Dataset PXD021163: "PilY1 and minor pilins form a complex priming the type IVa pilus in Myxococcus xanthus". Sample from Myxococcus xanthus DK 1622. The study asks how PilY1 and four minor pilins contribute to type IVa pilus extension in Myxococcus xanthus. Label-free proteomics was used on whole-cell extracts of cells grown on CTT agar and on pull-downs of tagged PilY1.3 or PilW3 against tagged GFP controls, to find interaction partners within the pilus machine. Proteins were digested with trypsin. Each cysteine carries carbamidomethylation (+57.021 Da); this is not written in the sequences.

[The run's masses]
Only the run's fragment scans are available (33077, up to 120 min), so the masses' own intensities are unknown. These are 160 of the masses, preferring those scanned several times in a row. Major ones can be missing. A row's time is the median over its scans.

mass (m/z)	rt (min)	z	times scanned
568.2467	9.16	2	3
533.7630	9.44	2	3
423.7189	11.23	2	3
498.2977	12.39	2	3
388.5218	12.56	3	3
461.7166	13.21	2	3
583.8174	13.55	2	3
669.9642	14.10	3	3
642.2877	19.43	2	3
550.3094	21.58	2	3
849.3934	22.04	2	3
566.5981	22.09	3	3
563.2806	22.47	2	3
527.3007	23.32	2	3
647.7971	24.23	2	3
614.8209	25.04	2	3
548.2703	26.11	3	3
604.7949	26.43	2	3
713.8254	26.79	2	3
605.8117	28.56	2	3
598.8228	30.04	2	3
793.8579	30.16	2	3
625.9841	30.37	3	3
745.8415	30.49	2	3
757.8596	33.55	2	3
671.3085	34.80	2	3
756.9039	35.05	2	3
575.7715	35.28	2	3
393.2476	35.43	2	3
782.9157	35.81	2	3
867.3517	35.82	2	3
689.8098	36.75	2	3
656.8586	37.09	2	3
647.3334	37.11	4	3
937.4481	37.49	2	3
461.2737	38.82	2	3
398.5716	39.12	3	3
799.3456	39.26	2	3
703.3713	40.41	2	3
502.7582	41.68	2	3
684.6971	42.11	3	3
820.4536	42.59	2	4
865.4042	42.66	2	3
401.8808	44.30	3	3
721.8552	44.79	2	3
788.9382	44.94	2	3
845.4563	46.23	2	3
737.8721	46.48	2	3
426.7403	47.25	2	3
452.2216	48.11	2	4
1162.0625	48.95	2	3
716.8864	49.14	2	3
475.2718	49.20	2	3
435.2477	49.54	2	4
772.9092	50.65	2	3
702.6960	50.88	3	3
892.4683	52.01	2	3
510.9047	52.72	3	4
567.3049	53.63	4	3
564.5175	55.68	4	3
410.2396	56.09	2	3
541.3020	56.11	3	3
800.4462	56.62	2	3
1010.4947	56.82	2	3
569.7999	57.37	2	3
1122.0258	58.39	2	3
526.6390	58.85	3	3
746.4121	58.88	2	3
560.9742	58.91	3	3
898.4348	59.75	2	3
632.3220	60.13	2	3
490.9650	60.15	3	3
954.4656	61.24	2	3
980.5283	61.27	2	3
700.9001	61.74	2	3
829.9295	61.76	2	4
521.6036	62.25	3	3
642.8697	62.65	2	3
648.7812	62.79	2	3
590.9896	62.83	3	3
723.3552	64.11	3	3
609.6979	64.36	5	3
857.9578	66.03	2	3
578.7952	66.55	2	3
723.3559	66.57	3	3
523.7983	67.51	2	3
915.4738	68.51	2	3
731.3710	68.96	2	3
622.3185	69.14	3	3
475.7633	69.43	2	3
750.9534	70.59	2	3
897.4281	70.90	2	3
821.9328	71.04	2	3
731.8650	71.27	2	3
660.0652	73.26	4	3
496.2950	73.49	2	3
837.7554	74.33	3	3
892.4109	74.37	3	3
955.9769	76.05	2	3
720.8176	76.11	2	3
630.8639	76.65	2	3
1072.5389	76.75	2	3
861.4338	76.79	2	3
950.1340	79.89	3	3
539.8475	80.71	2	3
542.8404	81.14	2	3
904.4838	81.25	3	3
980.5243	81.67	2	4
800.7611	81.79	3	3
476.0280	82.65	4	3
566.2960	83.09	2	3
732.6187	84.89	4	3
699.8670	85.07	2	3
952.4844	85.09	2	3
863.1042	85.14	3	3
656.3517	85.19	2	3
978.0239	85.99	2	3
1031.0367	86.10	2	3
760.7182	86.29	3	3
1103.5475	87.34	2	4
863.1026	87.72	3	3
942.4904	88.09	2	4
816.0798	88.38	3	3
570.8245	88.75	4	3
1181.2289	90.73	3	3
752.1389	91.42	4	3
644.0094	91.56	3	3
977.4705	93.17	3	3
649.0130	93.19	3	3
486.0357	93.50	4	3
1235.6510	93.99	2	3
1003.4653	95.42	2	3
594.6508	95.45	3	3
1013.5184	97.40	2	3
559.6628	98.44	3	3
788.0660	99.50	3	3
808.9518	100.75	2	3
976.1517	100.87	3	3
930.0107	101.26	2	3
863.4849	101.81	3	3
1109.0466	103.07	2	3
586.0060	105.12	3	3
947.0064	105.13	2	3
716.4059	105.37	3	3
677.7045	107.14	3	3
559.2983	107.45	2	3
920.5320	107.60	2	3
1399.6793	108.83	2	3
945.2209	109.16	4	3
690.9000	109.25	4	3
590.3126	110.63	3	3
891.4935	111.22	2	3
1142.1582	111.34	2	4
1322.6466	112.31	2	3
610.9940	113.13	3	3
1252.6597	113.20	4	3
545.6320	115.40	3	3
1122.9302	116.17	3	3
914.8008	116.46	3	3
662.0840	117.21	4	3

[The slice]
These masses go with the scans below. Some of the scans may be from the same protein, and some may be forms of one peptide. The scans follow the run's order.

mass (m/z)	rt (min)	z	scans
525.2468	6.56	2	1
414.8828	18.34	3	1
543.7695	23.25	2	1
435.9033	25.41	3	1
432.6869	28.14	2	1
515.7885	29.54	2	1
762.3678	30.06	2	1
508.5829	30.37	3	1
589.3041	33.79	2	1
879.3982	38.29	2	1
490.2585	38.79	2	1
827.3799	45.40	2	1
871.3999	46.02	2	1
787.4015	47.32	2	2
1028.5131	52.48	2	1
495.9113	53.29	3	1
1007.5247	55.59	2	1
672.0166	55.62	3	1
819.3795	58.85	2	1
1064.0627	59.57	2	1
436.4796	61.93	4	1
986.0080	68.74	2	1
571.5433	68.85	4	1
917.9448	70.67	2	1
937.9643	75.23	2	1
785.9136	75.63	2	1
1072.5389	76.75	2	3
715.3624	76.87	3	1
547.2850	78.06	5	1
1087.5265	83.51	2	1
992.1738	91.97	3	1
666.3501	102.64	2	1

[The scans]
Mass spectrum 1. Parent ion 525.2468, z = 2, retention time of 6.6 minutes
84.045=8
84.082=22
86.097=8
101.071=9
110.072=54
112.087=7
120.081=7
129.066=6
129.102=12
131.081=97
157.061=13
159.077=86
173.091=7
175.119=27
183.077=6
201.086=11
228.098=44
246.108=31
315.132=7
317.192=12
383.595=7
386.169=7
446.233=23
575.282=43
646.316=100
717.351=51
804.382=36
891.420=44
Possible sequences: {"SASSAAEEAAR": "very high, 99%"}
Assignments: 175.119 [y1+], 317.192 [y3+], 446.233 [y4+], 575.282 [y5+], 646.316 [y6+], 717.351 [y7+], 804.382 [y8+], 891.420 [y9+], 159.077 [b2+], 246.108 [b3+], 228.098 [b3-H2O+], 315.132 [b4-H2O+], 386.169 [b5-H2O+], 131.081 [a2+], 173.091 [AE-CO internal], 183.077 [AE-H2O internal], 201.086 [AE internal], 84.045 [immonium E-H2O], 112.087 [immonium R-NH3]

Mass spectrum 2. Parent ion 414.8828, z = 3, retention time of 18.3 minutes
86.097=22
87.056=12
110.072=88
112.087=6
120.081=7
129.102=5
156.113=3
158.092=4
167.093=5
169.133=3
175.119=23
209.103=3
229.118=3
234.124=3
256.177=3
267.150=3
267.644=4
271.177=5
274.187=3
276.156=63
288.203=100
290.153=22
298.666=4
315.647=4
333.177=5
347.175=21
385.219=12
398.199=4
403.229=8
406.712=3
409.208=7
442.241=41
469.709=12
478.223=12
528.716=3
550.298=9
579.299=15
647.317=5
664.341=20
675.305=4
Possible sequences: {"RVEGHNFDIR": "very high, 99%"}
Assignments: 175.119 [y1+], 288.203 [y2+], 403.229 [y3+], 550.298 [y4+], 664.341 [y5+], 256.177 [b2+], 385.219 [b3+], 442.241 [b4+], 579.299 [b5+], 290.153 [b5++], 347.175 [b6++], 478.223 [b8++], 158.092 [y1-NH3+], 271.177 [y2-NH3+], 647.317 [y5-NH3+], 120.081 [b2-NH3++], 469.709 [b8-NH3++], 409.208 [prec-NH3+++], 229.118 [VE internal], 86.097 [immonium L/I], 87.056 [immonium N], 110.072 [immonium H], 112.087 [immonium R-NH3]

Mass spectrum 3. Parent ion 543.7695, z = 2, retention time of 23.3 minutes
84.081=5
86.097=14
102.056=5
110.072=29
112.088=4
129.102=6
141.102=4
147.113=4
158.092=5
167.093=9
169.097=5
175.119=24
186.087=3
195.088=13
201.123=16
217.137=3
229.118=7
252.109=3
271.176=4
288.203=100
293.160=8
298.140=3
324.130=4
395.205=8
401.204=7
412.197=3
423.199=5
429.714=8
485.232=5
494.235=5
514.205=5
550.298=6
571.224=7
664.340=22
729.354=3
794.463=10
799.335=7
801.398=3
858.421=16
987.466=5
Compared with scan 2, the neutral mass is about 156.10 Da lighter. Shared peaks include scan 2's y1+, y2+, y4+ and y5+. Shifted by that mass: that scan's b3+ to 229.118 (b2+ here), b5+ to 423.199 (b4+ here).
Possible sequences: {"VEGHNFDIR": "very high, 99%"}
Assignments: 175.119 [y1+], 288.203 [y2+], 550.298 [y4+], 664.340 [y5+], 801.398 [y6+], 401.204 [y6++], 858.421 [y7+], 429.714 [y7++], 987.466 [y8+], 494.235 [y8++], 229.118 [b2+], 423.199 [b4+], 799.335 [b7+], 158.092 [y1-NH3+], 271.176 [y2-NH3+], 485.232 [y8-H2O++], 201.123 [a2+], 395.205 [a4+], 167.093 [GH-CO internal], 195.088 [GH internal], 252.109 [HN internal], 324.130 [EGH internal], 514.205 [HNFD internal], 86.097 [immonium L/I], 102.056 [immonium E], 110.072 [immonium H], 112.088 [immonium R-NH3]

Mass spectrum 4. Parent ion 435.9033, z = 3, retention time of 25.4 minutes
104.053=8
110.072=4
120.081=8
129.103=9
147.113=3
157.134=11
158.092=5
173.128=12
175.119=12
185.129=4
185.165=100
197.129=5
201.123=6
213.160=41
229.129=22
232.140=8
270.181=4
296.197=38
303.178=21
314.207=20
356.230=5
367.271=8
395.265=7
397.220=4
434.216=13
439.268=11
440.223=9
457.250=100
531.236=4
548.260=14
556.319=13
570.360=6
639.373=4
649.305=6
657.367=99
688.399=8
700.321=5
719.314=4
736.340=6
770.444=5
Possible sequences: {"KGAVTISTNMAGR": "very high, 99%"}
Assignments: 175.119 [y1+], 232.140 [y2+], 303.178 [y3+], 434.216 [y4+], 548.260 [y5+], 649.305 [y6+], 736.340 [y7+], 356.230 [b4+], 570.360 [b6+], 158.092 [y1-NH3+], 531.236 [y5-NH3+], 719.314 [y7-NH3+], 120.081 [b3-H2O++], 439.268 [b5-H2O+], 296.197 [VTI-H2O internal], 314.207 [VTI internal], 104.053 [immonium M]

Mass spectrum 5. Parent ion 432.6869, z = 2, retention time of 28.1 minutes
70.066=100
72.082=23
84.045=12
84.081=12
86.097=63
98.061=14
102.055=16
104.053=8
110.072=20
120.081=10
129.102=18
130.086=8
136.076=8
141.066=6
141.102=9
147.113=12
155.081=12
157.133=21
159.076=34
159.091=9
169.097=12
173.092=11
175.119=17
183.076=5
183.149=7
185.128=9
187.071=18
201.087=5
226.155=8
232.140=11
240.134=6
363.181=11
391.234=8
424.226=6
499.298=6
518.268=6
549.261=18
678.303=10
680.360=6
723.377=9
Possible sequences: {"DAEWMGR": "very high, 99%"}
Assignments: 175.119 [y1+], 232.140 [y2+], 363.181 [y3+], 549.261 [y4+], 678.303 [y5+], 187.071 [b2+], 159.076 [a2+], 84.045 [immonium E-H2O], 102.055 [immonium E], 104.053 [immonium M], 159.091 [immonium W]

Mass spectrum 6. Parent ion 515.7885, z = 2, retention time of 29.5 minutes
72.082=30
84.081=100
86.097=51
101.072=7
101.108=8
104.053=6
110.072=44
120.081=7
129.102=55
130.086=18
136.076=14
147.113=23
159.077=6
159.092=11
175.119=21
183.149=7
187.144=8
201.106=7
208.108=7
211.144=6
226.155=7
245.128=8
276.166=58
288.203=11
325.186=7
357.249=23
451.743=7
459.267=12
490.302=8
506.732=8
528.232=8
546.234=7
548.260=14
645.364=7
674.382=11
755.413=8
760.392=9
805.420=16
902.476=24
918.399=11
Possible sequences: {"KPMGLLDTR": "very high, 99%"}
Assignments: 175.119 [y1+], 276.166 [y2+], 674.382 [y6+], 805.420 [y7+], 902.476 [y8+], 451.743 [y8++], 226.155 [b2+], 755.413 [b7+], 101.108 [a1+], 84.081 [immonium K-NH3], 86.097 [immonium L/I], 104.053 [immonium M]

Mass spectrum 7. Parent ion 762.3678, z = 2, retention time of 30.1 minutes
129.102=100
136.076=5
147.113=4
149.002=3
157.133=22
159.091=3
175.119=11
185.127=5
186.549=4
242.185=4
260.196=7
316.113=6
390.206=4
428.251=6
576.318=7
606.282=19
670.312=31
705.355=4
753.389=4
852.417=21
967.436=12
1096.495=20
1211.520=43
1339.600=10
Possible sequences: {"ALKDEDFVSETNR": "very high, 99%"}
Assignments: 175.119 [y1+], 390.206 [y3+], 606.282 [y5+], 705.355 [y6+], 852.417 [y7+], 967.436 [y8+], 1096.495 [y9+], 1211.520 [y10+], 1339.600 [y11+], 670.312 [y11++], 185.127 [b2+], 428.251 [b4+], 157.133 [a2+], 242.185 [LK internal]

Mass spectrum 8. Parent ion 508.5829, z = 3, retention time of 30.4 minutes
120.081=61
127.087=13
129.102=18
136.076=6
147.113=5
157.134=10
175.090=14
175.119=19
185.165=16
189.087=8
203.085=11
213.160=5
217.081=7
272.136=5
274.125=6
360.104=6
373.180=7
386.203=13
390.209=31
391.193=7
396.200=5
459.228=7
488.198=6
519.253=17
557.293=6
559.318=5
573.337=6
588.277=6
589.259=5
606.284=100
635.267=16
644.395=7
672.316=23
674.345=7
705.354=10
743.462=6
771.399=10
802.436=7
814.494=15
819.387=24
The same neutral mass as scan 7, in a different charge state and at about the same time. Shared peaks include scan 7's y1+, y3+, y5+ and y6+.
Possible sequences: {"ALKDEDFVSETNR": "very high, 99%"}
Assignments: 175.119 [y1+], 390.209 [y3+], 519.253 [y4+], 606.284 [y5+], 705.354 [y6+], 557.293 [b5+], 672.316 [b6+], 819.387 [b7+], 272.136 [y2-NH3+], 373.180 [y3-NH3+], 588.277 [y5-H2O+], 589.259 [y5-NH3+], 157.134 [a2+], 189.087 [SE-CO internal], 217.081 [SE internal], 360.104 [DED internal], 488.198 [KDED internal], 120.081 [immonium F]

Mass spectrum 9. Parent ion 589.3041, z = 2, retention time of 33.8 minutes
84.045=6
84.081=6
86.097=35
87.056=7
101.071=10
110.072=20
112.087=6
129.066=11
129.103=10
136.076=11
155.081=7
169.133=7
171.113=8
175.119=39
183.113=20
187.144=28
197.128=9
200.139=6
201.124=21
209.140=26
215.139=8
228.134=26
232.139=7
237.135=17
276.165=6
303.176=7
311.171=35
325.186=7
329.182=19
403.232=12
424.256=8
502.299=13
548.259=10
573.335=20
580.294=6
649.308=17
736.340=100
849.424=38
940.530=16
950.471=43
Against scan 4, the neutral mass is about 128.09 Da lighter. Recurring here: that scan's y1+, y2+, y3+, y5+, y6+ and y7+. Moved by the same mass: that scan's b4+ to 228.134 (b3+ here).
Possible sequences: {"GAVTISTNMAGR": "very high, 99%"}
Assignments: 175.119 [y1+], 232.139 [y2+], 303.176 [y3+], 548.259 [y5+], 649.308 [y6+], 736.340 [y7+], 849.424 [y8+], 950.471 [y9+], 129.066 [b2+], 228.134 [b3+], 329.182 [b4+], 311.171 [b4-H2O+], 424.256 [b5-H2O+], 101.071 [a2+], 200.139 [a3+], 580.294 [prec-H2O++], 171.113 [AV internal], 183.113 [VT-H2O internal], 187.144 [TI-CO internal], 197.128 [TI-H2O internal], 201.124 [VT internal], 215.139 [TI internal], 86.097 [immonium L/I], 87.056 [immonium N], 112.087 [immonium R-NH3]

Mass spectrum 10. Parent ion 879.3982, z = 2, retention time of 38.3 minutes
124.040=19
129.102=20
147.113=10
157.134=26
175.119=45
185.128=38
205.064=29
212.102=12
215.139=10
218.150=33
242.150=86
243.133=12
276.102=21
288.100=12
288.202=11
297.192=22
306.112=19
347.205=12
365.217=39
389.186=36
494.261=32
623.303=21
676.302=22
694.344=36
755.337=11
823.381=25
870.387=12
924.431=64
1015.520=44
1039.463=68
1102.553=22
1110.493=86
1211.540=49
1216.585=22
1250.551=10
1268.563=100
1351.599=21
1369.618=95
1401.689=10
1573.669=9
Possible sequences: {"LAGM[Oxidation]TGTADTEAEEFAK": "very high, 99%"}
Assignments: 147.113 [y1+], 218.150 [y2+], 365.217 [y3+], 494.261 [y4+], 623.303 [y5+], 694.344 [y6+], 823.381 [y7+], 924.431 [y8+], 1039.463 [y9+], 1110.493 [y10+], 1211.540 [y11+], 1268.563 [y12+], 1369.618 [y13+], 1573.669 [y15+], 185.128 [b2+], 242.150 [b3+], 389.186 [b4+], 129.102 [y1-H2O+], 1250.551 [y12-H2O+], 1351.599 [y13-H2O+], 676.302 [y13-H2O++], 157.134 [a2+], 870.387 [prec-H2O++], 205.064 [GM[Oxidation] internal], 276.102 [AGM[Oxidation] internal], 288.100 [GM[Oxidation]T-H2O internal], 306.112 [GM[Oxidation]T internal]
Apparently also in the isolation window: ELLNANSPSGAQEVTAR [z=2] - 175.119 [y1+], 243.133 [b2+], 347.205 [y3+], 1015.520 [y10+], 1102.553 [y11+], 1216.585 [y12+]

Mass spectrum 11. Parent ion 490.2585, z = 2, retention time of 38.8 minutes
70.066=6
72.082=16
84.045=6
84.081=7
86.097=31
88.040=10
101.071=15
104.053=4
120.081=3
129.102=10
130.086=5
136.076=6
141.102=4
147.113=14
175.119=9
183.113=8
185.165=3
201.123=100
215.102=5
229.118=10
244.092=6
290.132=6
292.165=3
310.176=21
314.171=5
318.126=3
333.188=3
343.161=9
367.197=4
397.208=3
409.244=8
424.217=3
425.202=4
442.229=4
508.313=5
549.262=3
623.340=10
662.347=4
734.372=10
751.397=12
Possible sequences: {"DLQDVVYK": "very high, 99%"}
Assignments: 147.113 [y1+], 310.176 [y2+], 409.244 [y3+], 508.313 [y4+], 623.340 [y5+], 751.397 [y6+], 229.118 [b2+], 129.102 [y1-H2O+], 130.086 [y1-NH3+], 292.165 [y2-H2O+], 734.372 [y6-NH3+], 367.197 [y6-H2O++], 88.040 [a1+], 201.123 [a2+], 215.102 [DV internal], 244.092 [QD internal], 314.171 [DVV internal], 343.161 [QDV internal], 442.229 [QDVV internal], 72.082 [immonium V], 84.045 [immonium Q-NH3], 84.081 [immonium K-NH3], 86.097 [immonium L/I], 101.071 [immonium Q], 136.076 [immonium Y]

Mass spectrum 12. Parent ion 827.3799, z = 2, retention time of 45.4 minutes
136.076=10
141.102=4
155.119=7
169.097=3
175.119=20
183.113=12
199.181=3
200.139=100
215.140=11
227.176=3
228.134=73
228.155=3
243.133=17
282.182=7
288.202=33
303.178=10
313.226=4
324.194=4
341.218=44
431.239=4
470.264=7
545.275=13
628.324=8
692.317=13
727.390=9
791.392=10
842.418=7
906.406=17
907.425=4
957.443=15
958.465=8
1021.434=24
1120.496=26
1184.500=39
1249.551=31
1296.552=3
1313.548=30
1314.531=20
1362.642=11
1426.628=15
Possible sequences: {"NLLEYDDVM[Oxidation]NQQR": "very high, 99%"}
Assignments: 175.119 [y1+], 303.178 [y2+], 431.239 [y3+], 545.275 [y4+], 692.317 [y5+], 791.392 [y6+], 906.406 [y7+], 1021.434 [y8+], 1184.500 [y9+], 1313.548 [y10+], 1426.628 [y11+], 228.134 [b2+], 341.218 [b3+], 470.264 [b4+], 727.390 [y6-CH4SO+], 842.418 [y7-CH4SO+], 957.443 [y8-CH4SO+], 1120.496 [y9-CH4SO+], 1249.551 [y10-CH4SO+], 324.194 [b3-NH3+], 200.139 [a2+], 313.226 [a3+], 199.181 [LL-CO internal], 215.140 [LE-CO internal], 227.176 [LL internal], 243.133 [LE internal], 136.076 [immonium Y]

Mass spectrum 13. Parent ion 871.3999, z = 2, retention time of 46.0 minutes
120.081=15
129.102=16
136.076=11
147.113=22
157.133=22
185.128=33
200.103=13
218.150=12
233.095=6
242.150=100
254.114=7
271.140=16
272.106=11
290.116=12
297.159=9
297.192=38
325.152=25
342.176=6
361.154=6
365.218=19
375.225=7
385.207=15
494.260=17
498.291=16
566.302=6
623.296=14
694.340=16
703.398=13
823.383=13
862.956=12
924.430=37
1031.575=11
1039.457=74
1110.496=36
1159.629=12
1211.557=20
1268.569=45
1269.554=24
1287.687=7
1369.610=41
Against scan 10, the neutral mass is about 16.00 Da lighter. Recurring here: scan 10's y4+, y6+, y7+, y8+, y9+, y10+, y12+ and y13+.
Possible sequences: {"LAGMTGTADTEAEEFAK": "very high, 99%"}
Assignments: 147.113 [y1+], 218.150 [y2+], 365.218 [y3+], 494.260 [y4+], 694.340 [y6+], 823.383 [y7+], 924.430 [y8+], 1039.457 [y9+], 1110.496 [y10+], 1268.569 [y12+], 1369.610 [y13+], 185.128 [b2+], 242.150 [b3+], 129.102 [y1-H2O+], 157.133 [a2+], 233.095 [MT internal], 272.106 [GMT-H2O internal], 290.116 [GMT internal], 361.154 [AGMT internal], 120.081 [immonium F]

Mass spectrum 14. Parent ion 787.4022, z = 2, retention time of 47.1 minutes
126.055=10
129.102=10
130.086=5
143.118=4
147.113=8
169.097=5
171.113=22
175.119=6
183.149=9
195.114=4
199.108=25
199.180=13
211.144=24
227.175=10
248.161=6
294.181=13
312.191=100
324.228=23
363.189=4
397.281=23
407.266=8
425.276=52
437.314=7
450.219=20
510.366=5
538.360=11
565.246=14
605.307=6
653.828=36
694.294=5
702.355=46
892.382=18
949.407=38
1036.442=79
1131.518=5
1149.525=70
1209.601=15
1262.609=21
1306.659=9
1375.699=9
Possible sequences: {"TPLIISGPTEDSTDK": "very high, 99%"}
Assignments: 147.113 [y1+], 363.189 [y3+], 450.219 [y4+], 565.246 [y5+], 694.294 [y6+], 892.382 [y8+], 949.407 [y9+], 1036.442 [y10+], 1149.525 [y11+], 1262.609 [y12+], 1375.699 [y13+], 199.108 [b2+], 312.191 [b3+], 425.276 [b4+], 538.360 [b5+], 129.102 [y1-H2O+], 130.086 [y1-NH3+], 1131.518 [y11-H2O+], 294.181 [b3-H2O+], 407.266 [b4-H2O+], 171.113 [a2+], 397.281 [a4+], 510.366 [a5+], 183.149 [PL-CO internal], 199.180 [LI-CO internal], 211.144 [PL internal], 227.175 [LI internal], 324.228 [PLI internal], 437.314 [PLII internal]

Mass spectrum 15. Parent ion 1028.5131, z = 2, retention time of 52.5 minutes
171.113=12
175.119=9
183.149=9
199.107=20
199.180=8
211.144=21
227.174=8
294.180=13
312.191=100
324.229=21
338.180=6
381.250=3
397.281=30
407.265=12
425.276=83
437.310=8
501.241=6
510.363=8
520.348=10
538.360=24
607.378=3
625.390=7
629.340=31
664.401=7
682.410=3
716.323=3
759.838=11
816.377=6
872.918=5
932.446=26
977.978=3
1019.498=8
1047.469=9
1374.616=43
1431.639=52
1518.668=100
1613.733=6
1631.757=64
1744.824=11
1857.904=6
Relative to scan 14, this peptide measures about 482.22 Da heavier. The peaks in common include that scan's b2+, b3+, b4+ and b5+. Shifted by that mass: that scan's y1+ to 629.340 (y4+ here), y4+ to 932.446 (y7+ here), y5+ to 1047.469 (y8+ here), y8+ to 1374.616 (y11+ here), y9+ to 1431.639 (y12+ here).
Possible sequences: {"TPLIISGPTEDSTDKYYR": "very high, 99%"}
Assignments: 175.119 [y1+], 338.180 [y2+], 501.241 [y3+], 629.340 [y4+], 932.446 [y7+], 1047.469 [y8+], 1374.616 [y11+], 1431.639 [y12+], 716.323 [y12++], 1518.668 [y13+], 759.838 [y13++], 1631.757 [y14+], 816.377 [y14++], 1744.824 [y15+], 872.918 [y15++], 1857.904 [y16+], 977.978 [y17++], 199.107 [b2+], 312.191 [b3+], 425.276 [b4+], 538.360 [b5+], 625.390 [b6+], 682.410 [b7+], 1613.733 [y14-H2O+], 294.180 [b3-H2O+], 407.265 [b4-H2O+], 520.348 [b5-H2O+], 607.378 [b6-H2O+], 664.401 [b7-H2O+], 171.113 [a2+], 397.281 [a4+], 510.363 [a5+], 1019.498 [prec-H2O++], 183.149 [PL-CO internal], 199.180 [LI-CO internal], 211.144 [PL internal], 227.174 [LI internal], 324.229 [PLI internal], 437.310 [PLII internal]

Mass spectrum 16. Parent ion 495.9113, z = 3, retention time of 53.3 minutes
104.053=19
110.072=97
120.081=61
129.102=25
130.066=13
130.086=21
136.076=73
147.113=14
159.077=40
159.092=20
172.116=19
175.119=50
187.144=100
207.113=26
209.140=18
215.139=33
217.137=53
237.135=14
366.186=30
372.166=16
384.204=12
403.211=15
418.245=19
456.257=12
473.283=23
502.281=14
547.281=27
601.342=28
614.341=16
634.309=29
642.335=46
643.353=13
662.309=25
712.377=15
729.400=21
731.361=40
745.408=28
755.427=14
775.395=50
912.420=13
Possible sequences: {"AYHVFHPSWWR": "very high, 99%"}
Assignments: 175.119 [y1+], 547.281 [y3+], 634.309 [y4+], 731.361 [y5+], 366.186 [y5++], 372.166 [b3+], 207.113 [a2+], 384.204 [HVF internal], 110.072 [immonium H], 120.081 [immonium F], 136.076 [immonium Y], 159.092 [immonium W]

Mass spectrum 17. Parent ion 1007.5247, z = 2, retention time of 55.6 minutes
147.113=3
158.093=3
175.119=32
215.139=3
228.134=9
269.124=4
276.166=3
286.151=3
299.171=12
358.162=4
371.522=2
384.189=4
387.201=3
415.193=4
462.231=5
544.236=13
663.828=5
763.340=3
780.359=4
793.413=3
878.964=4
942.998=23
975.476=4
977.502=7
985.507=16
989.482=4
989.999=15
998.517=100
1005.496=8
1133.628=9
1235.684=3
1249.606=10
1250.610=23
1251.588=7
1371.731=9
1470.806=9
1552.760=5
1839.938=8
Possible sequences: {"EREEVHTAGGLFIIGTER": "very high, 99%"}
Assignments: 175.119 [y1+], 462.231 [y4+], 1133.628 [y11+], 1371.731 [y13+], 1470.806 [y14+], 942.998 [y17++], 286.151 [b2+], 415.193 [b3+], 544.236 [b4+], 780.359 [b6+], 663.828 [b12++], 1839.938 [b17+], 158.093 [y1-NH3+], 269.124 [b2-NH3+], 763.340 [b6-NH3+], 387.201 [a3+], 998.517 [prec-H2O++], 228.134 [GGL internal], 299.171 [AGGL internal], 358.162 [EEV internal]

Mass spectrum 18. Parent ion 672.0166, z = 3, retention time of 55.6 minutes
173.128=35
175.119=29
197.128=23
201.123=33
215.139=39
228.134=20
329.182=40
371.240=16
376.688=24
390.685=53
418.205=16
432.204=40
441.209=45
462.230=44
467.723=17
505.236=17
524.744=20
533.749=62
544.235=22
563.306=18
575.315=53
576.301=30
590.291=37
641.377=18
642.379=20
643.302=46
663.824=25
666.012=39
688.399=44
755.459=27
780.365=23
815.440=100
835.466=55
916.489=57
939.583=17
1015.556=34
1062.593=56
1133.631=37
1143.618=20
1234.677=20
Same neutral mass as scan 17, at another charge and at about the same time. Shared peaks include scan 17's b4+, b6+, b12++, y1+, y4+ and y11+.
Possible sequences: {"EREEVHTAGGLFIIGTER": "very high, 99%"}
Assignments: 175.119 [y1+], 462.230 [y4+], 575.315 [y5+], 688.399 [y6+], 835.466 [y7+], 1062.593 [y10+], 1133.631 [y11+], 1234.677 [y12+], 544.235 [b4+], 643.302 [b5+], 780.365 [b6+], 390.685 [b6++], 441.209 [b7++], 505.236 [b9++], 533.749 [b10++], 590.291 [b11++], 663.824 [b12++], 432.204 [b7-H2O++], 467.723 [b8-H2O++], 524.744 [b10-H2O++], 666.012 [prec-H2O+++], 228.134 [GGL internal]
Apparently also in the isolation window: TVQVTPVEFPAR [z=2] - 201.123 [b2+], 329.182 [b3+], 815.440 [y7+], 916.489 [y8+], 1015.556 [y9+], 1143.618 [y10+]

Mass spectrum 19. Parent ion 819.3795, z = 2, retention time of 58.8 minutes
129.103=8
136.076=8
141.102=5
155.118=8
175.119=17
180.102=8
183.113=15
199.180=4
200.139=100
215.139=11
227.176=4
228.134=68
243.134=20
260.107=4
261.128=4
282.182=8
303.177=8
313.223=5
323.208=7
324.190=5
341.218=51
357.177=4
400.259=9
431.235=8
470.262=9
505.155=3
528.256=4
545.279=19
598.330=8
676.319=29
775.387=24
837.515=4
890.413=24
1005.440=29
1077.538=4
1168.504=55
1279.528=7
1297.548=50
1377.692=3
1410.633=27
Relative to scan 12, the neutral mass is about 16.00 Da lighter. Shared peaks include scan 12's b2+, b3+, b4+, y1+, y2+, y3+ and y4+. Shifted by that mass: that scan's y5+ to 676.319, y6+ to 775.387, y7+ to 890.413, y8+ to 1005.440, y9+ to 1168.504.
Possible sequences: {"NLLEYDDVMNQQR": "very high, 99%"}
Assignments: 175.119 [y1+], 303.177 [y2+], 431.235 [y3+], 545.279 [y4+], 676.319 [y5+], 775.387 [y6+], 890.413 [y7+], 1005.440 [y8+], 1168.504 [y9+], 1297.548 [y10+], 1410.633 [y11+], 228.134 [b2+], 341.218 [b3+], 470.262 [b4+], 528.256 [y4-NH3+], 1279.528 [y10-H2O+], 323.208 [b3-H2O+], 324.190 [b3-NH3+], 200.139 [a2+], 313.223 [a3+], 199.180 [LL-CO internal], 215.139 [LE-CO internal], 227.176 [LL internal], 243.134 [LE internal], 136.076 [immonium Y]

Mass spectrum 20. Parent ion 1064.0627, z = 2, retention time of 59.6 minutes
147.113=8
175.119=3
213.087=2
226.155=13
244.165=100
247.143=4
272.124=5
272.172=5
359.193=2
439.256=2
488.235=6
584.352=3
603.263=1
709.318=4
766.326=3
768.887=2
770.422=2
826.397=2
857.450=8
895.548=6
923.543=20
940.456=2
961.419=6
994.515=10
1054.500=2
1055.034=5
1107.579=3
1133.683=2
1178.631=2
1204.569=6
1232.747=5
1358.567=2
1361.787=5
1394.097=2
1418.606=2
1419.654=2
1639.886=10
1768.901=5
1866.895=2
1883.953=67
Possible sequences: {"RQVLAAGAGVPLVEYDEDPK": "high, 90%"}
Assignments: 147.113 [y1+], 244.165 [y2+], 359.193 [y3+], 488.235 [y4+], 603.263 [y5+], 766.326 [y6+], 1204.569 [y10+], 923.543 [b10+], 1133.683 [b12+], 1232.747 [b13+], 1361.787 [b14+], 1639.886 [b16+], 1883.953 [b18+], 226.155 [y2-H2O+], 895.548 [a10+], 213.087 [DP internal], 439.256 [PLVE internal]

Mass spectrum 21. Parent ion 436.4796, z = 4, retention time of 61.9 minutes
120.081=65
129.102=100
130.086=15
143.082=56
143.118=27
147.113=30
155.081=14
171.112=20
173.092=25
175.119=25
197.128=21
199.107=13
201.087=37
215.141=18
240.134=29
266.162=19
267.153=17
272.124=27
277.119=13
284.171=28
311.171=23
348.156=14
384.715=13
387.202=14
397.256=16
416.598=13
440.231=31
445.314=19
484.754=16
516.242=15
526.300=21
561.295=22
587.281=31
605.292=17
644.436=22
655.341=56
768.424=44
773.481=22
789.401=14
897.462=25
Possible sequences: {"EKFEAVAAEIEELHK": "very high, 99%"}
Assignments: 147.113 [y1+], 284.171 [y2+], 397.256 [y3+], 526.300 [y4+], 655.341 [y5+], 768.424 [y6+], 384.715 [y6++], 897.462 [y7+], 484.754 [y8++], 605.292 [b5+], 129.102 [y1-H2O+], 130.086 [y1-NH3+], 266.162 [y2-H2O+], 440.231 [y7-H2O++], 561.295 [y10-NH3++], 240.134 [b2-H2O+], 387.202 [b3-H2O+], 516.242 [b4-H2O+], 587.281 [b5-H2O+], 143.082 [AA internal], 143.118 [AV-CO internal], 171.112 [AV internal], 173.092 [EA-CO internal], 201.087 [EA internal], 272.124 [AAE internal], 277.119 [FE internal], 348.156 [FEA internal], 120.081 [immonium F]

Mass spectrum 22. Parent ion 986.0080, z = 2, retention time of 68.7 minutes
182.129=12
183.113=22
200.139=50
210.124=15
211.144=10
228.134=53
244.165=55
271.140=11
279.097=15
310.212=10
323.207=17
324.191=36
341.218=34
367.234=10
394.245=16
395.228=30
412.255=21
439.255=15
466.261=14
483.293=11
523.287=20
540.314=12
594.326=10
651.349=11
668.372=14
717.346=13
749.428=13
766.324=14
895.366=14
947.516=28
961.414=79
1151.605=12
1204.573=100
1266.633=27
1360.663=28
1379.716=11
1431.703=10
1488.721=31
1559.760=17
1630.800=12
Relative to scan 20, the neutral mass is about 156.11 Da lighter. Recurring here: scan 20's y2+, y6+ and y10+.
Possible sequences: {"QVLAAGAGVPLVEYDEDPK": "very high, 99%"}
Assignments: 244.165 [y2+], 766.324 [y6+], 895.366 [y7+], 1204.573 [y10+], 1360.663 [y12+], 1431.703 [y13+], 1488.721 [y14+], 1559.760 [y15+], 1630.800 [y16+], 228.134 [b2+], 341.218 [b3+], 412.255 [b4+], 483.293 [b5+], 540.314 [b6+], 668.372 [b8+], 210.124 [b2-H2O+], 323.207 [b3-H2O+], 324.191 [b3-NH3+], 394.245 [b4-H2O+], 395.228 [b4-NH3+], 523.287 [b6-NH3+], 594.326 [b7-NH3+], 651.349 [b8-NH3+], 749.428 [b9-H2O+], 200.139 [a2+], 211.144 [PL internal], 271.140 [AAGA internal], 279.097 [YD internal], 310.212 [VPL internal], 367.234 [GVPL internal], 439.255 [PLVE internal], 717.346 [PLVEYD internal]

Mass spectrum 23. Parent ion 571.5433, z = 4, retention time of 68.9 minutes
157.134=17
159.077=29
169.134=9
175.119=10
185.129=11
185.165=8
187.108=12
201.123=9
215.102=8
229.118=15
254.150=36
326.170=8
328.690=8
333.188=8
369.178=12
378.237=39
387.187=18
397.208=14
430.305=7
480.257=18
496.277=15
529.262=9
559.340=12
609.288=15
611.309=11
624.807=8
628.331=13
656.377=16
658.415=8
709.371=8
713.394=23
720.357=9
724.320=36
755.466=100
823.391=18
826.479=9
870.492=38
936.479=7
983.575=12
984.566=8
Possible sequences: {"DKDYVVKDGEVVIVDEFTGR": "high, 90%"}
Assignments: 175.119 [y1+], 333.188 [y3+], 480.257 [y4+], 724.320 [y6+], 823.391 [y7+], 936.479 [y8+], 720.357 [b6+], 624.807 [b11++]

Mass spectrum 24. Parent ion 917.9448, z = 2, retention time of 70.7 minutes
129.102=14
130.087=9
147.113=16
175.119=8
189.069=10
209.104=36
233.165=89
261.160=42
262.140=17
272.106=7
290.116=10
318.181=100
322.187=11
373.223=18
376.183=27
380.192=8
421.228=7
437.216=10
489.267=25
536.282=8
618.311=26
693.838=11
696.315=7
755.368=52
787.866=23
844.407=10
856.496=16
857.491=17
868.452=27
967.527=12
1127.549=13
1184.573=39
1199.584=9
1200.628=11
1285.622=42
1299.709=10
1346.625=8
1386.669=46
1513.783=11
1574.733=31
Possible sequences: {"FLGMTTGCVLHELNDK": "very high, 99%"}
Assignments: 147.113 [y1+], 262.140 [y2+], 376.183 [y3+], 489.267 [y4+], 618.311 [y5+], 755.368 [y6+], 868.452 [y7+], 967.527 [y8+], 1127.549 [y9+], 1184.573 [y10+], 1285.622 [y11+], 1386.669 [y12+], 693.838 [y12++], 1574.733 [y14+], 787.866 [y14++], 844.407 [y15++], 261.160 [b2+], 318.181 [b3+], 1346.625 [b12+], 129.102 [y1-H2O+], 130.087 [y1-NH3+], 233.165 [a2+], 189.069 [GM internal], 272.106 [GMT-H2O internal], 290.116 [GMT internal], 380.192 [LHE internal]

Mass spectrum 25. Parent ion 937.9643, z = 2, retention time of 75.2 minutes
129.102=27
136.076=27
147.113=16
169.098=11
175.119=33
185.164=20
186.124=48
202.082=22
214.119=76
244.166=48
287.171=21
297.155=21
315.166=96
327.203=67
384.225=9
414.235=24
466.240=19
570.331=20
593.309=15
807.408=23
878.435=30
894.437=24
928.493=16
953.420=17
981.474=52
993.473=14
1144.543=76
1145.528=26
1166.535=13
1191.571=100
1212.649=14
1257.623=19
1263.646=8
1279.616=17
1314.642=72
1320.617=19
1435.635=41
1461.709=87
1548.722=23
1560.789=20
Possible sequences: {"NVLLDEPTN[Deamidated]GLDVMSTR": "very high, 98%"}
Assignments: 175.119 [y1+], 593.309 [y5+], 878.435 [y8+], 993.473 [y9+], 1191.571 [y11+], 1320.617 [y12+], 1435.635 [y13+], 1548.722 [y14+], 214.119 [b2+], 327.203 [b3+], 186.124 [a2+]

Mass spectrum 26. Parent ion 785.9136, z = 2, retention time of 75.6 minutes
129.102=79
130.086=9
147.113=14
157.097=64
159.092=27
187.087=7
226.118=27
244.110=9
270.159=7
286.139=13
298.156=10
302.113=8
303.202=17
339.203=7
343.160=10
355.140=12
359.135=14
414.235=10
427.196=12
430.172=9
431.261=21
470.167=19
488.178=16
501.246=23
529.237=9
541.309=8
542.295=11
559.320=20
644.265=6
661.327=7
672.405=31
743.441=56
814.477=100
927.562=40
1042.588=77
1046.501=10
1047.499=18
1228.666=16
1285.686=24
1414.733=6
Possible sequences: {"GVEGWDIAALQQGVK": "very high, 99%"}
Assignments: 147.113 [y1+], 303.202 [y3+], 431.261 [y4+], 559.320 [y5+], 672.405 [y6+], 743.441 [y7+], 814.477 [y8+], 927.562 [y9+], 1042.588 [y10+], 1228.666 [y11+], 1285.686 [y12+], 1414.733 [y13+], 157.097 [b2+], 286.139 [b3+], 343.160 [b4+], 529.237 [b5+], 644.265 [b6+], 130.086 [y1-NH3+], 414.235 [y4-NH3+], 542.295 [y5-NH3+], 129.102 [a2+], 501.246 [a5+], 244.110 [GW internal], 302.113 [WD internal], 359.135 [GWD internal], 488.178 [EGWD internal], 159.092 [immonium W]

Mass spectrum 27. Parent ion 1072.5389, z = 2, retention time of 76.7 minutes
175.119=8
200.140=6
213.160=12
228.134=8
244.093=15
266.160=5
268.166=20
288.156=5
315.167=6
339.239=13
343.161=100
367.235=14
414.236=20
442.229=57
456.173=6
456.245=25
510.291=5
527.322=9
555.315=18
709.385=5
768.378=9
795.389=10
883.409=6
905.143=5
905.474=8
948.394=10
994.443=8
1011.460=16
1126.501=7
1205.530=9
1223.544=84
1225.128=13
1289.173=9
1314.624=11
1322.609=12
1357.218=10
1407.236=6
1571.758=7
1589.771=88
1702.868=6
Possible sequences: {"VDQVIPGLVPDQDYTLDEK": "very high, 99%"}
Assignments: 768.378 [y6+], 883.409 [y7+], 1011.460 [y8+], 1126.501 [y9+], 1223.544 [y10+], 1322.609 [y11+], 1589.771 [y14+], 795.389 [y14++], 1702.868 [y15+], 343.161 [b3+], 442.229 [b4+], 555.315 [b5+], 709.385 [b7+], 994.443 [y8-NH3+], 1205.530 [y10-H2O+], 1571.758 [y14-H2O+], 315.167 [a3+], 414.236 [a4+], 527.322 [a5+], 200.140 [QV-CO internal], 213.160 [VI internal], 228.134 [QV internal], 244.093 [DQ internal], 268.166 [IPG internal], 367.235 [VIPG internal], 456.173 [PDQD internal], 456.245 [DQVI internal]

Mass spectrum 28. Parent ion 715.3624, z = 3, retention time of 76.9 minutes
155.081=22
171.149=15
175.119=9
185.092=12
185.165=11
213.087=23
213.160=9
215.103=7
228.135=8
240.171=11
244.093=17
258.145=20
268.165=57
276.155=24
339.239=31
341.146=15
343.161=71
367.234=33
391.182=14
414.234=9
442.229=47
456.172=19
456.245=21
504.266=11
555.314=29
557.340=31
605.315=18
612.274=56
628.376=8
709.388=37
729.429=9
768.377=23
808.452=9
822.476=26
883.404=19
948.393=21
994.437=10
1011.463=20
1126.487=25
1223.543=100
The same neutral mass as scan 27, in a different charge state and at about the same time. The peaks in common include that scan's b4+, b5+, b7+, y6+, y7+, y8+, y9+ and y10+.
Possible sequences: {"VDQVIPGLVPDQDYTLDEK": "very high, 99%"}
Assignments: 276.155 [y2+], 391.182 [y3+], 504.266 [y4+], 605.315 [y5+], 768.377 [y6+], 883.404 [y7+], 1011.463 [y8+], 1126.487 [y9+], 1223.543 [y10+], 612.274 [y10++], 215.103 [b2+], 343.161 [b3+], 442.229 [b4+], 555.314 [b5+], 709.388 [b7+], 822.476 [b8+], 258.145 [y2-H2O+], 994.437 [y8-NH3+], 414.234 [a4+], 155.081 [PG internal], 185.092 [PD-CO internal], 185.165 [VI-CO internal], 213.087 [PD internal], 213.160 [VI internal], 228.135 [QV internal], 244.093 [DQ internal], 268.165 [IPG internal], 341.146 [PDQ internal], 367.234 [VIPG internal], 456.172 [PDQD internal], 456.245 [DQVI internal]

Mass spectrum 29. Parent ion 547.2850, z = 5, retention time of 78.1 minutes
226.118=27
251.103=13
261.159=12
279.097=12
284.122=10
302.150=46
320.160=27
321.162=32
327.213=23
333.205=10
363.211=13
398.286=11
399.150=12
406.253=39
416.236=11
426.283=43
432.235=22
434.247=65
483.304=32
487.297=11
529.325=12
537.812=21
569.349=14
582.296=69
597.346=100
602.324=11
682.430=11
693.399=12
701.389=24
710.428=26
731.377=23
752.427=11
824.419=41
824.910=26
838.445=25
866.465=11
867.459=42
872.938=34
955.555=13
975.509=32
Possible sequences: {"RLGVGNLYDPGEIEMLHHVDQALR": "very high, 99%"}
Assignments: 487.297 [y4+], 602.324 [y5+], 701.389 [y6+], 838.445 [y7+], 975.509 [y8+], 731.377 [y12++], 824.419 [y14++], 872.938 [y15++], 582.296 [y15+++], 327.213 [b3+], 426.283 [b4+], 483.304 [b5+], 597.346 [b6+], 710.428 [b7+], 693.399 [b7-NH3+], 398.286 [a4+], 569.349 [a6+], 682.430 [a7+], 251.103 [YD-CO internal], 279.097 [YD internal], 284.122 [PGE internal], 399.150 [DPGE internal]

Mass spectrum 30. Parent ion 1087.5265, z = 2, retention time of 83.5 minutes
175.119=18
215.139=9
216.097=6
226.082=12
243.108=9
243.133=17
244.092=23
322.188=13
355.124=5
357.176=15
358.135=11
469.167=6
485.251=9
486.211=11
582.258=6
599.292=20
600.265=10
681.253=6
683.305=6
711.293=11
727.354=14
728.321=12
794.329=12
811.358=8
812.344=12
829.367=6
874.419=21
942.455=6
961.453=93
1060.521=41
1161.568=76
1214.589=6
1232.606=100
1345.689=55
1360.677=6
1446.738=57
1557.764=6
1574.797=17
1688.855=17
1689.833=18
Possible sequences: {"IENENQTLATVSFQNYFR": "very high, 99%"}
Assignments: 175.119 [y1+], 322.188 [y2+], 485.251 [y3+], 599.292 [y4+], 727.354 [y5+], 874.419 [y6+], 961.453 [y7+], 1060.521 [y8+], 1161.568 [y9+], 1232.606 [y10+], 1345.689 [y11+], 1446.738 [y12+], 1574.797 [y13+], 243.133 [b2+], 357.176 [b3+], 600.265 [b5+], 728.321 [b6+], 829.367 [b7+], 942.455 [b8+], 1214.589 [y10-H2O+], 711.293 [b6-NH3+], 811.358 [b7-H2O+], 812.344 [b7-NH3+], 1557.764 [b14-H2O+], 215.139 [a2+], 216.097 [EN-CO internal], 226.082 [EN-H2O internal], 243.108 [NQ internal], 244.092 [EN internal], 358.135 [NEN internal]

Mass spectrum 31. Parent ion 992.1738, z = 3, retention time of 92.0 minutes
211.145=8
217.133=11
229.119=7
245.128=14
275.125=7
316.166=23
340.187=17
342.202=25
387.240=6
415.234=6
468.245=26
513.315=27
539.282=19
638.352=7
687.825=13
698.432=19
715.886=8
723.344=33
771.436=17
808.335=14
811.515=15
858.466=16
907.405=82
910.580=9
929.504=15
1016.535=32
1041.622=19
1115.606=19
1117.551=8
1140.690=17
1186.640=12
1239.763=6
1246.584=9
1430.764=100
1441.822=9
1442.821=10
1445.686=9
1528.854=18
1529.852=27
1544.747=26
Possible sequences: {"HHAEEGFVPLEQAVPFAVSASPTALVDR": "very high, 99%"}
Assignments: 771.436 [y7+], 858.466 [y8+], 929.504 [y9+], 1016.535 [y10+], 1115.606 [y11+], 1186.640 [y12+], 1430.764 [y14+], 715.886 [y14++], 275.125 [b2+], 808.335 [b7+], 907.405 [b8+], 1117.551 [b10+], 1246.584 [b11+], 687.825 [b12++], 1445.686 [b13+], 723.344 [b13++], 1544.747 [b14+], 211.145 [PL internal], 217.133 [PF-CO internal], 245.128 [PF internal], 316.166 [PFA internal], 340.187 [PLE internal], 415.234 [AVPF internal], 468.245 [PLEQ internal], 539.282 [PLEQA internal], 638.352 [PLEQAV internal]
Apparently also in the isolation window: LDIISSDVVMVLGKPQIR [z=2] - 229.119 [b2+], 342.202 [b3+], 513.315 [y4+], 698.432 [y6+], 811.515 [y7+], 910.580 [y8+], 1041.622 [y9+], 1140.690 [y10+], 1239.763 [y11+], 1441.822 [y13+], 1528.854 [y14+]

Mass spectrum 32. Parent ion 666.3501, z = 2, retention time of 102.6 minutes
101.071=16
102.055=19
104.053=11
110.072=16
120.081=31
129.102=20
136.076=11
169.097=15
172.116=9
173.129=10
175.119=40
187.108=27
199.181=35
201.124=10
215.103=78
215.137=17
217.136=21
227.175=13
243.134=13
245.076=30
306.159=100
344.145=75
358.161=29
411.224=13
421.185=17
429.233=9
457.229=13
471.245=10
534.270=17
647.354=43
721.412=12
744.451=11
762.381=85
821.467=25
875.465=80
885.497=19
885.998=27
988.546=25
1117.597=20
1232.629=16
Possible sequences: {"VDELLDLLDMR": "very high, 99%"}
Assignments: 175.119 [y1+], 306.159 [y2+], 421.185 [y3+], 534.270 [y4+], 647.354 [y5+], 762.381 [y6+], 875.465 [y7+], 988.546 [y8+], 1117.597 [y9+], 1232.629 [y10+], 215.103 [b2+], 344.145 [b3+], 457.229 [b4+], 429.233 [y7-H2O++], 187.108 [a2+], 199.181 [LL-CO internal], 215.137 [EL-CO internal], 227.175 [LL internal], 243.134 [EL internal], 245.076 [DE internal], 358.161 [DEL internal], 471.245 [DELL internal], 102.055 [immonium E], 104.053 [immonium M]

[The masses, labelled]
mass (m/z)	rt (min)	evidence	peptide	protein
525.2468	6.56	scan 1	SASSAAEEAAR	secA
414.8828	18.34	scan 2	RVEGHNFDIR	secA
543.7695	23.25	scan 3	VEGHNFDIR	secA
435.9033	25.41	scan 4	KGAVTISTNMAGR	secA
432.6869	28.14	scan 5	DAEWMGR	secA
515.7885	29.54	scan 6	KPMGLLDTR	Cytokinin riboside 5'-monophosphate phosphoribohydrolase (Q1D3H6)
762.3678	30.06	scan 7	ALKDEDFVSETNR	secA
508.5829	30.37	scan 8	ALKDEDFVSETNR	secA
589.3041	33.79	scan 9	GAVTISTNMAGR	secA
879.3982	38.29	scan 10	LAGM[Oxidation]TGTADTEAEEFAK	secA
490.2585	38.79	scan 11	DLQDVVYK	secA
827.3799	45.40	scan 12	NLLEYDDVM[Oxidation]NQQR	secA
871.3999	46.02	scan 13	LAGMTGTADTEAEEFAK	secA
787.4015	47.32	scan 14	TPLIISGPTEDSTDK	secA
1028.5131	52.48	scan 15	TPLIISGPTEDSTDKYYR	secA
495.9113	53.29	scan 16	AYHVFHPSWWR	Nicotinamidase (Q1D0W0)
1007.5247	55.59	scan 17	EREEVHTAGGLFIIGTER	secA
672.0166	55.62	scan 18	EREEVHTAGGLFIIGTER	secA
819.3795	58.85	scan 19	NLLEYDDVMNQQR	secA
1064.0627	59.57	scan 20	RQVLAAGAGVPLVEYDEDPK	secA
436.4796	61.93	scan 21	EKFEAVAAEIEELHK	secA
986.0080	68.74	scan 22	QVLAAGAGVPLVEYDEDPK	secA
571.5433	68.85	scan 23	DKDYVVKDGEVVIVDEFTGR	secA
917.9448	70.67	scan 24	FLGMTTGCVLHELNDK	secA
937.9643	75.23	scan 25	NVLLDEPTN[Deamidated]GLDVMSTR	natA
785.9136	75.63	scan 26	GVEGWDIAALQQGVK	secA
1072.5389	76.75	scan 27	VDQVIPGLVPDQDYTLDEK	secA
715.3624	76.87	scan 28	VDQVIPGLVPDQDYTLDEK	secA
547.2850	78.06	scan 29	RLGVGNLYDPGEIEMLHHVDQALR	secA
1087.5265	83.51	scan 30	IENENQTLATVSFQNYFR	secA
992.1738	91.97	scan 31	HHAEEGFVPLEQAVPFAVSASPTALVDR	Cytokinin riboside 5'-monophosphate phosphoribohydrolase (Q1D3H6)
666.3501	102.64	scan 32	VDELLDLLDMR	natA

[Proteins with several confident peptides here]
- Scans 1, 2, 3, 4, 5, 7, 8, 9, 10, 11, 12, 13, 14, 15, 17, 18, 19, 20, 21, 22, 23, 24, 26, 27, 28, 29 and 30: 22 peptides of Protein translocase subunit SecA (secA, Q1D1H8). These scans cover residues 37-49, 139-145, 149-164, 221-257, 274-297, 305-324, 347-364, 369-385, 404-411, 415-429, 479-491, 555-572, 644-653, 655-667, 675-694, 734-748 and 863-873 of its 940 residues.
- Scans 6 and 31: 2 peptides of Cytokinin riboside 5'-monophosphate phosphoribohydrolase (MXAN_4631, Q1D3H6). These scans cover residues 130-138 and 150-177 of its 197 residues.
- Scans 25 and 32: 2 peptides of Sodium ABC tranporter ATP-binding protein NatA (natA, Q1CXC9). These scans cover residues 114-124 and 154-170 of its 245 residues.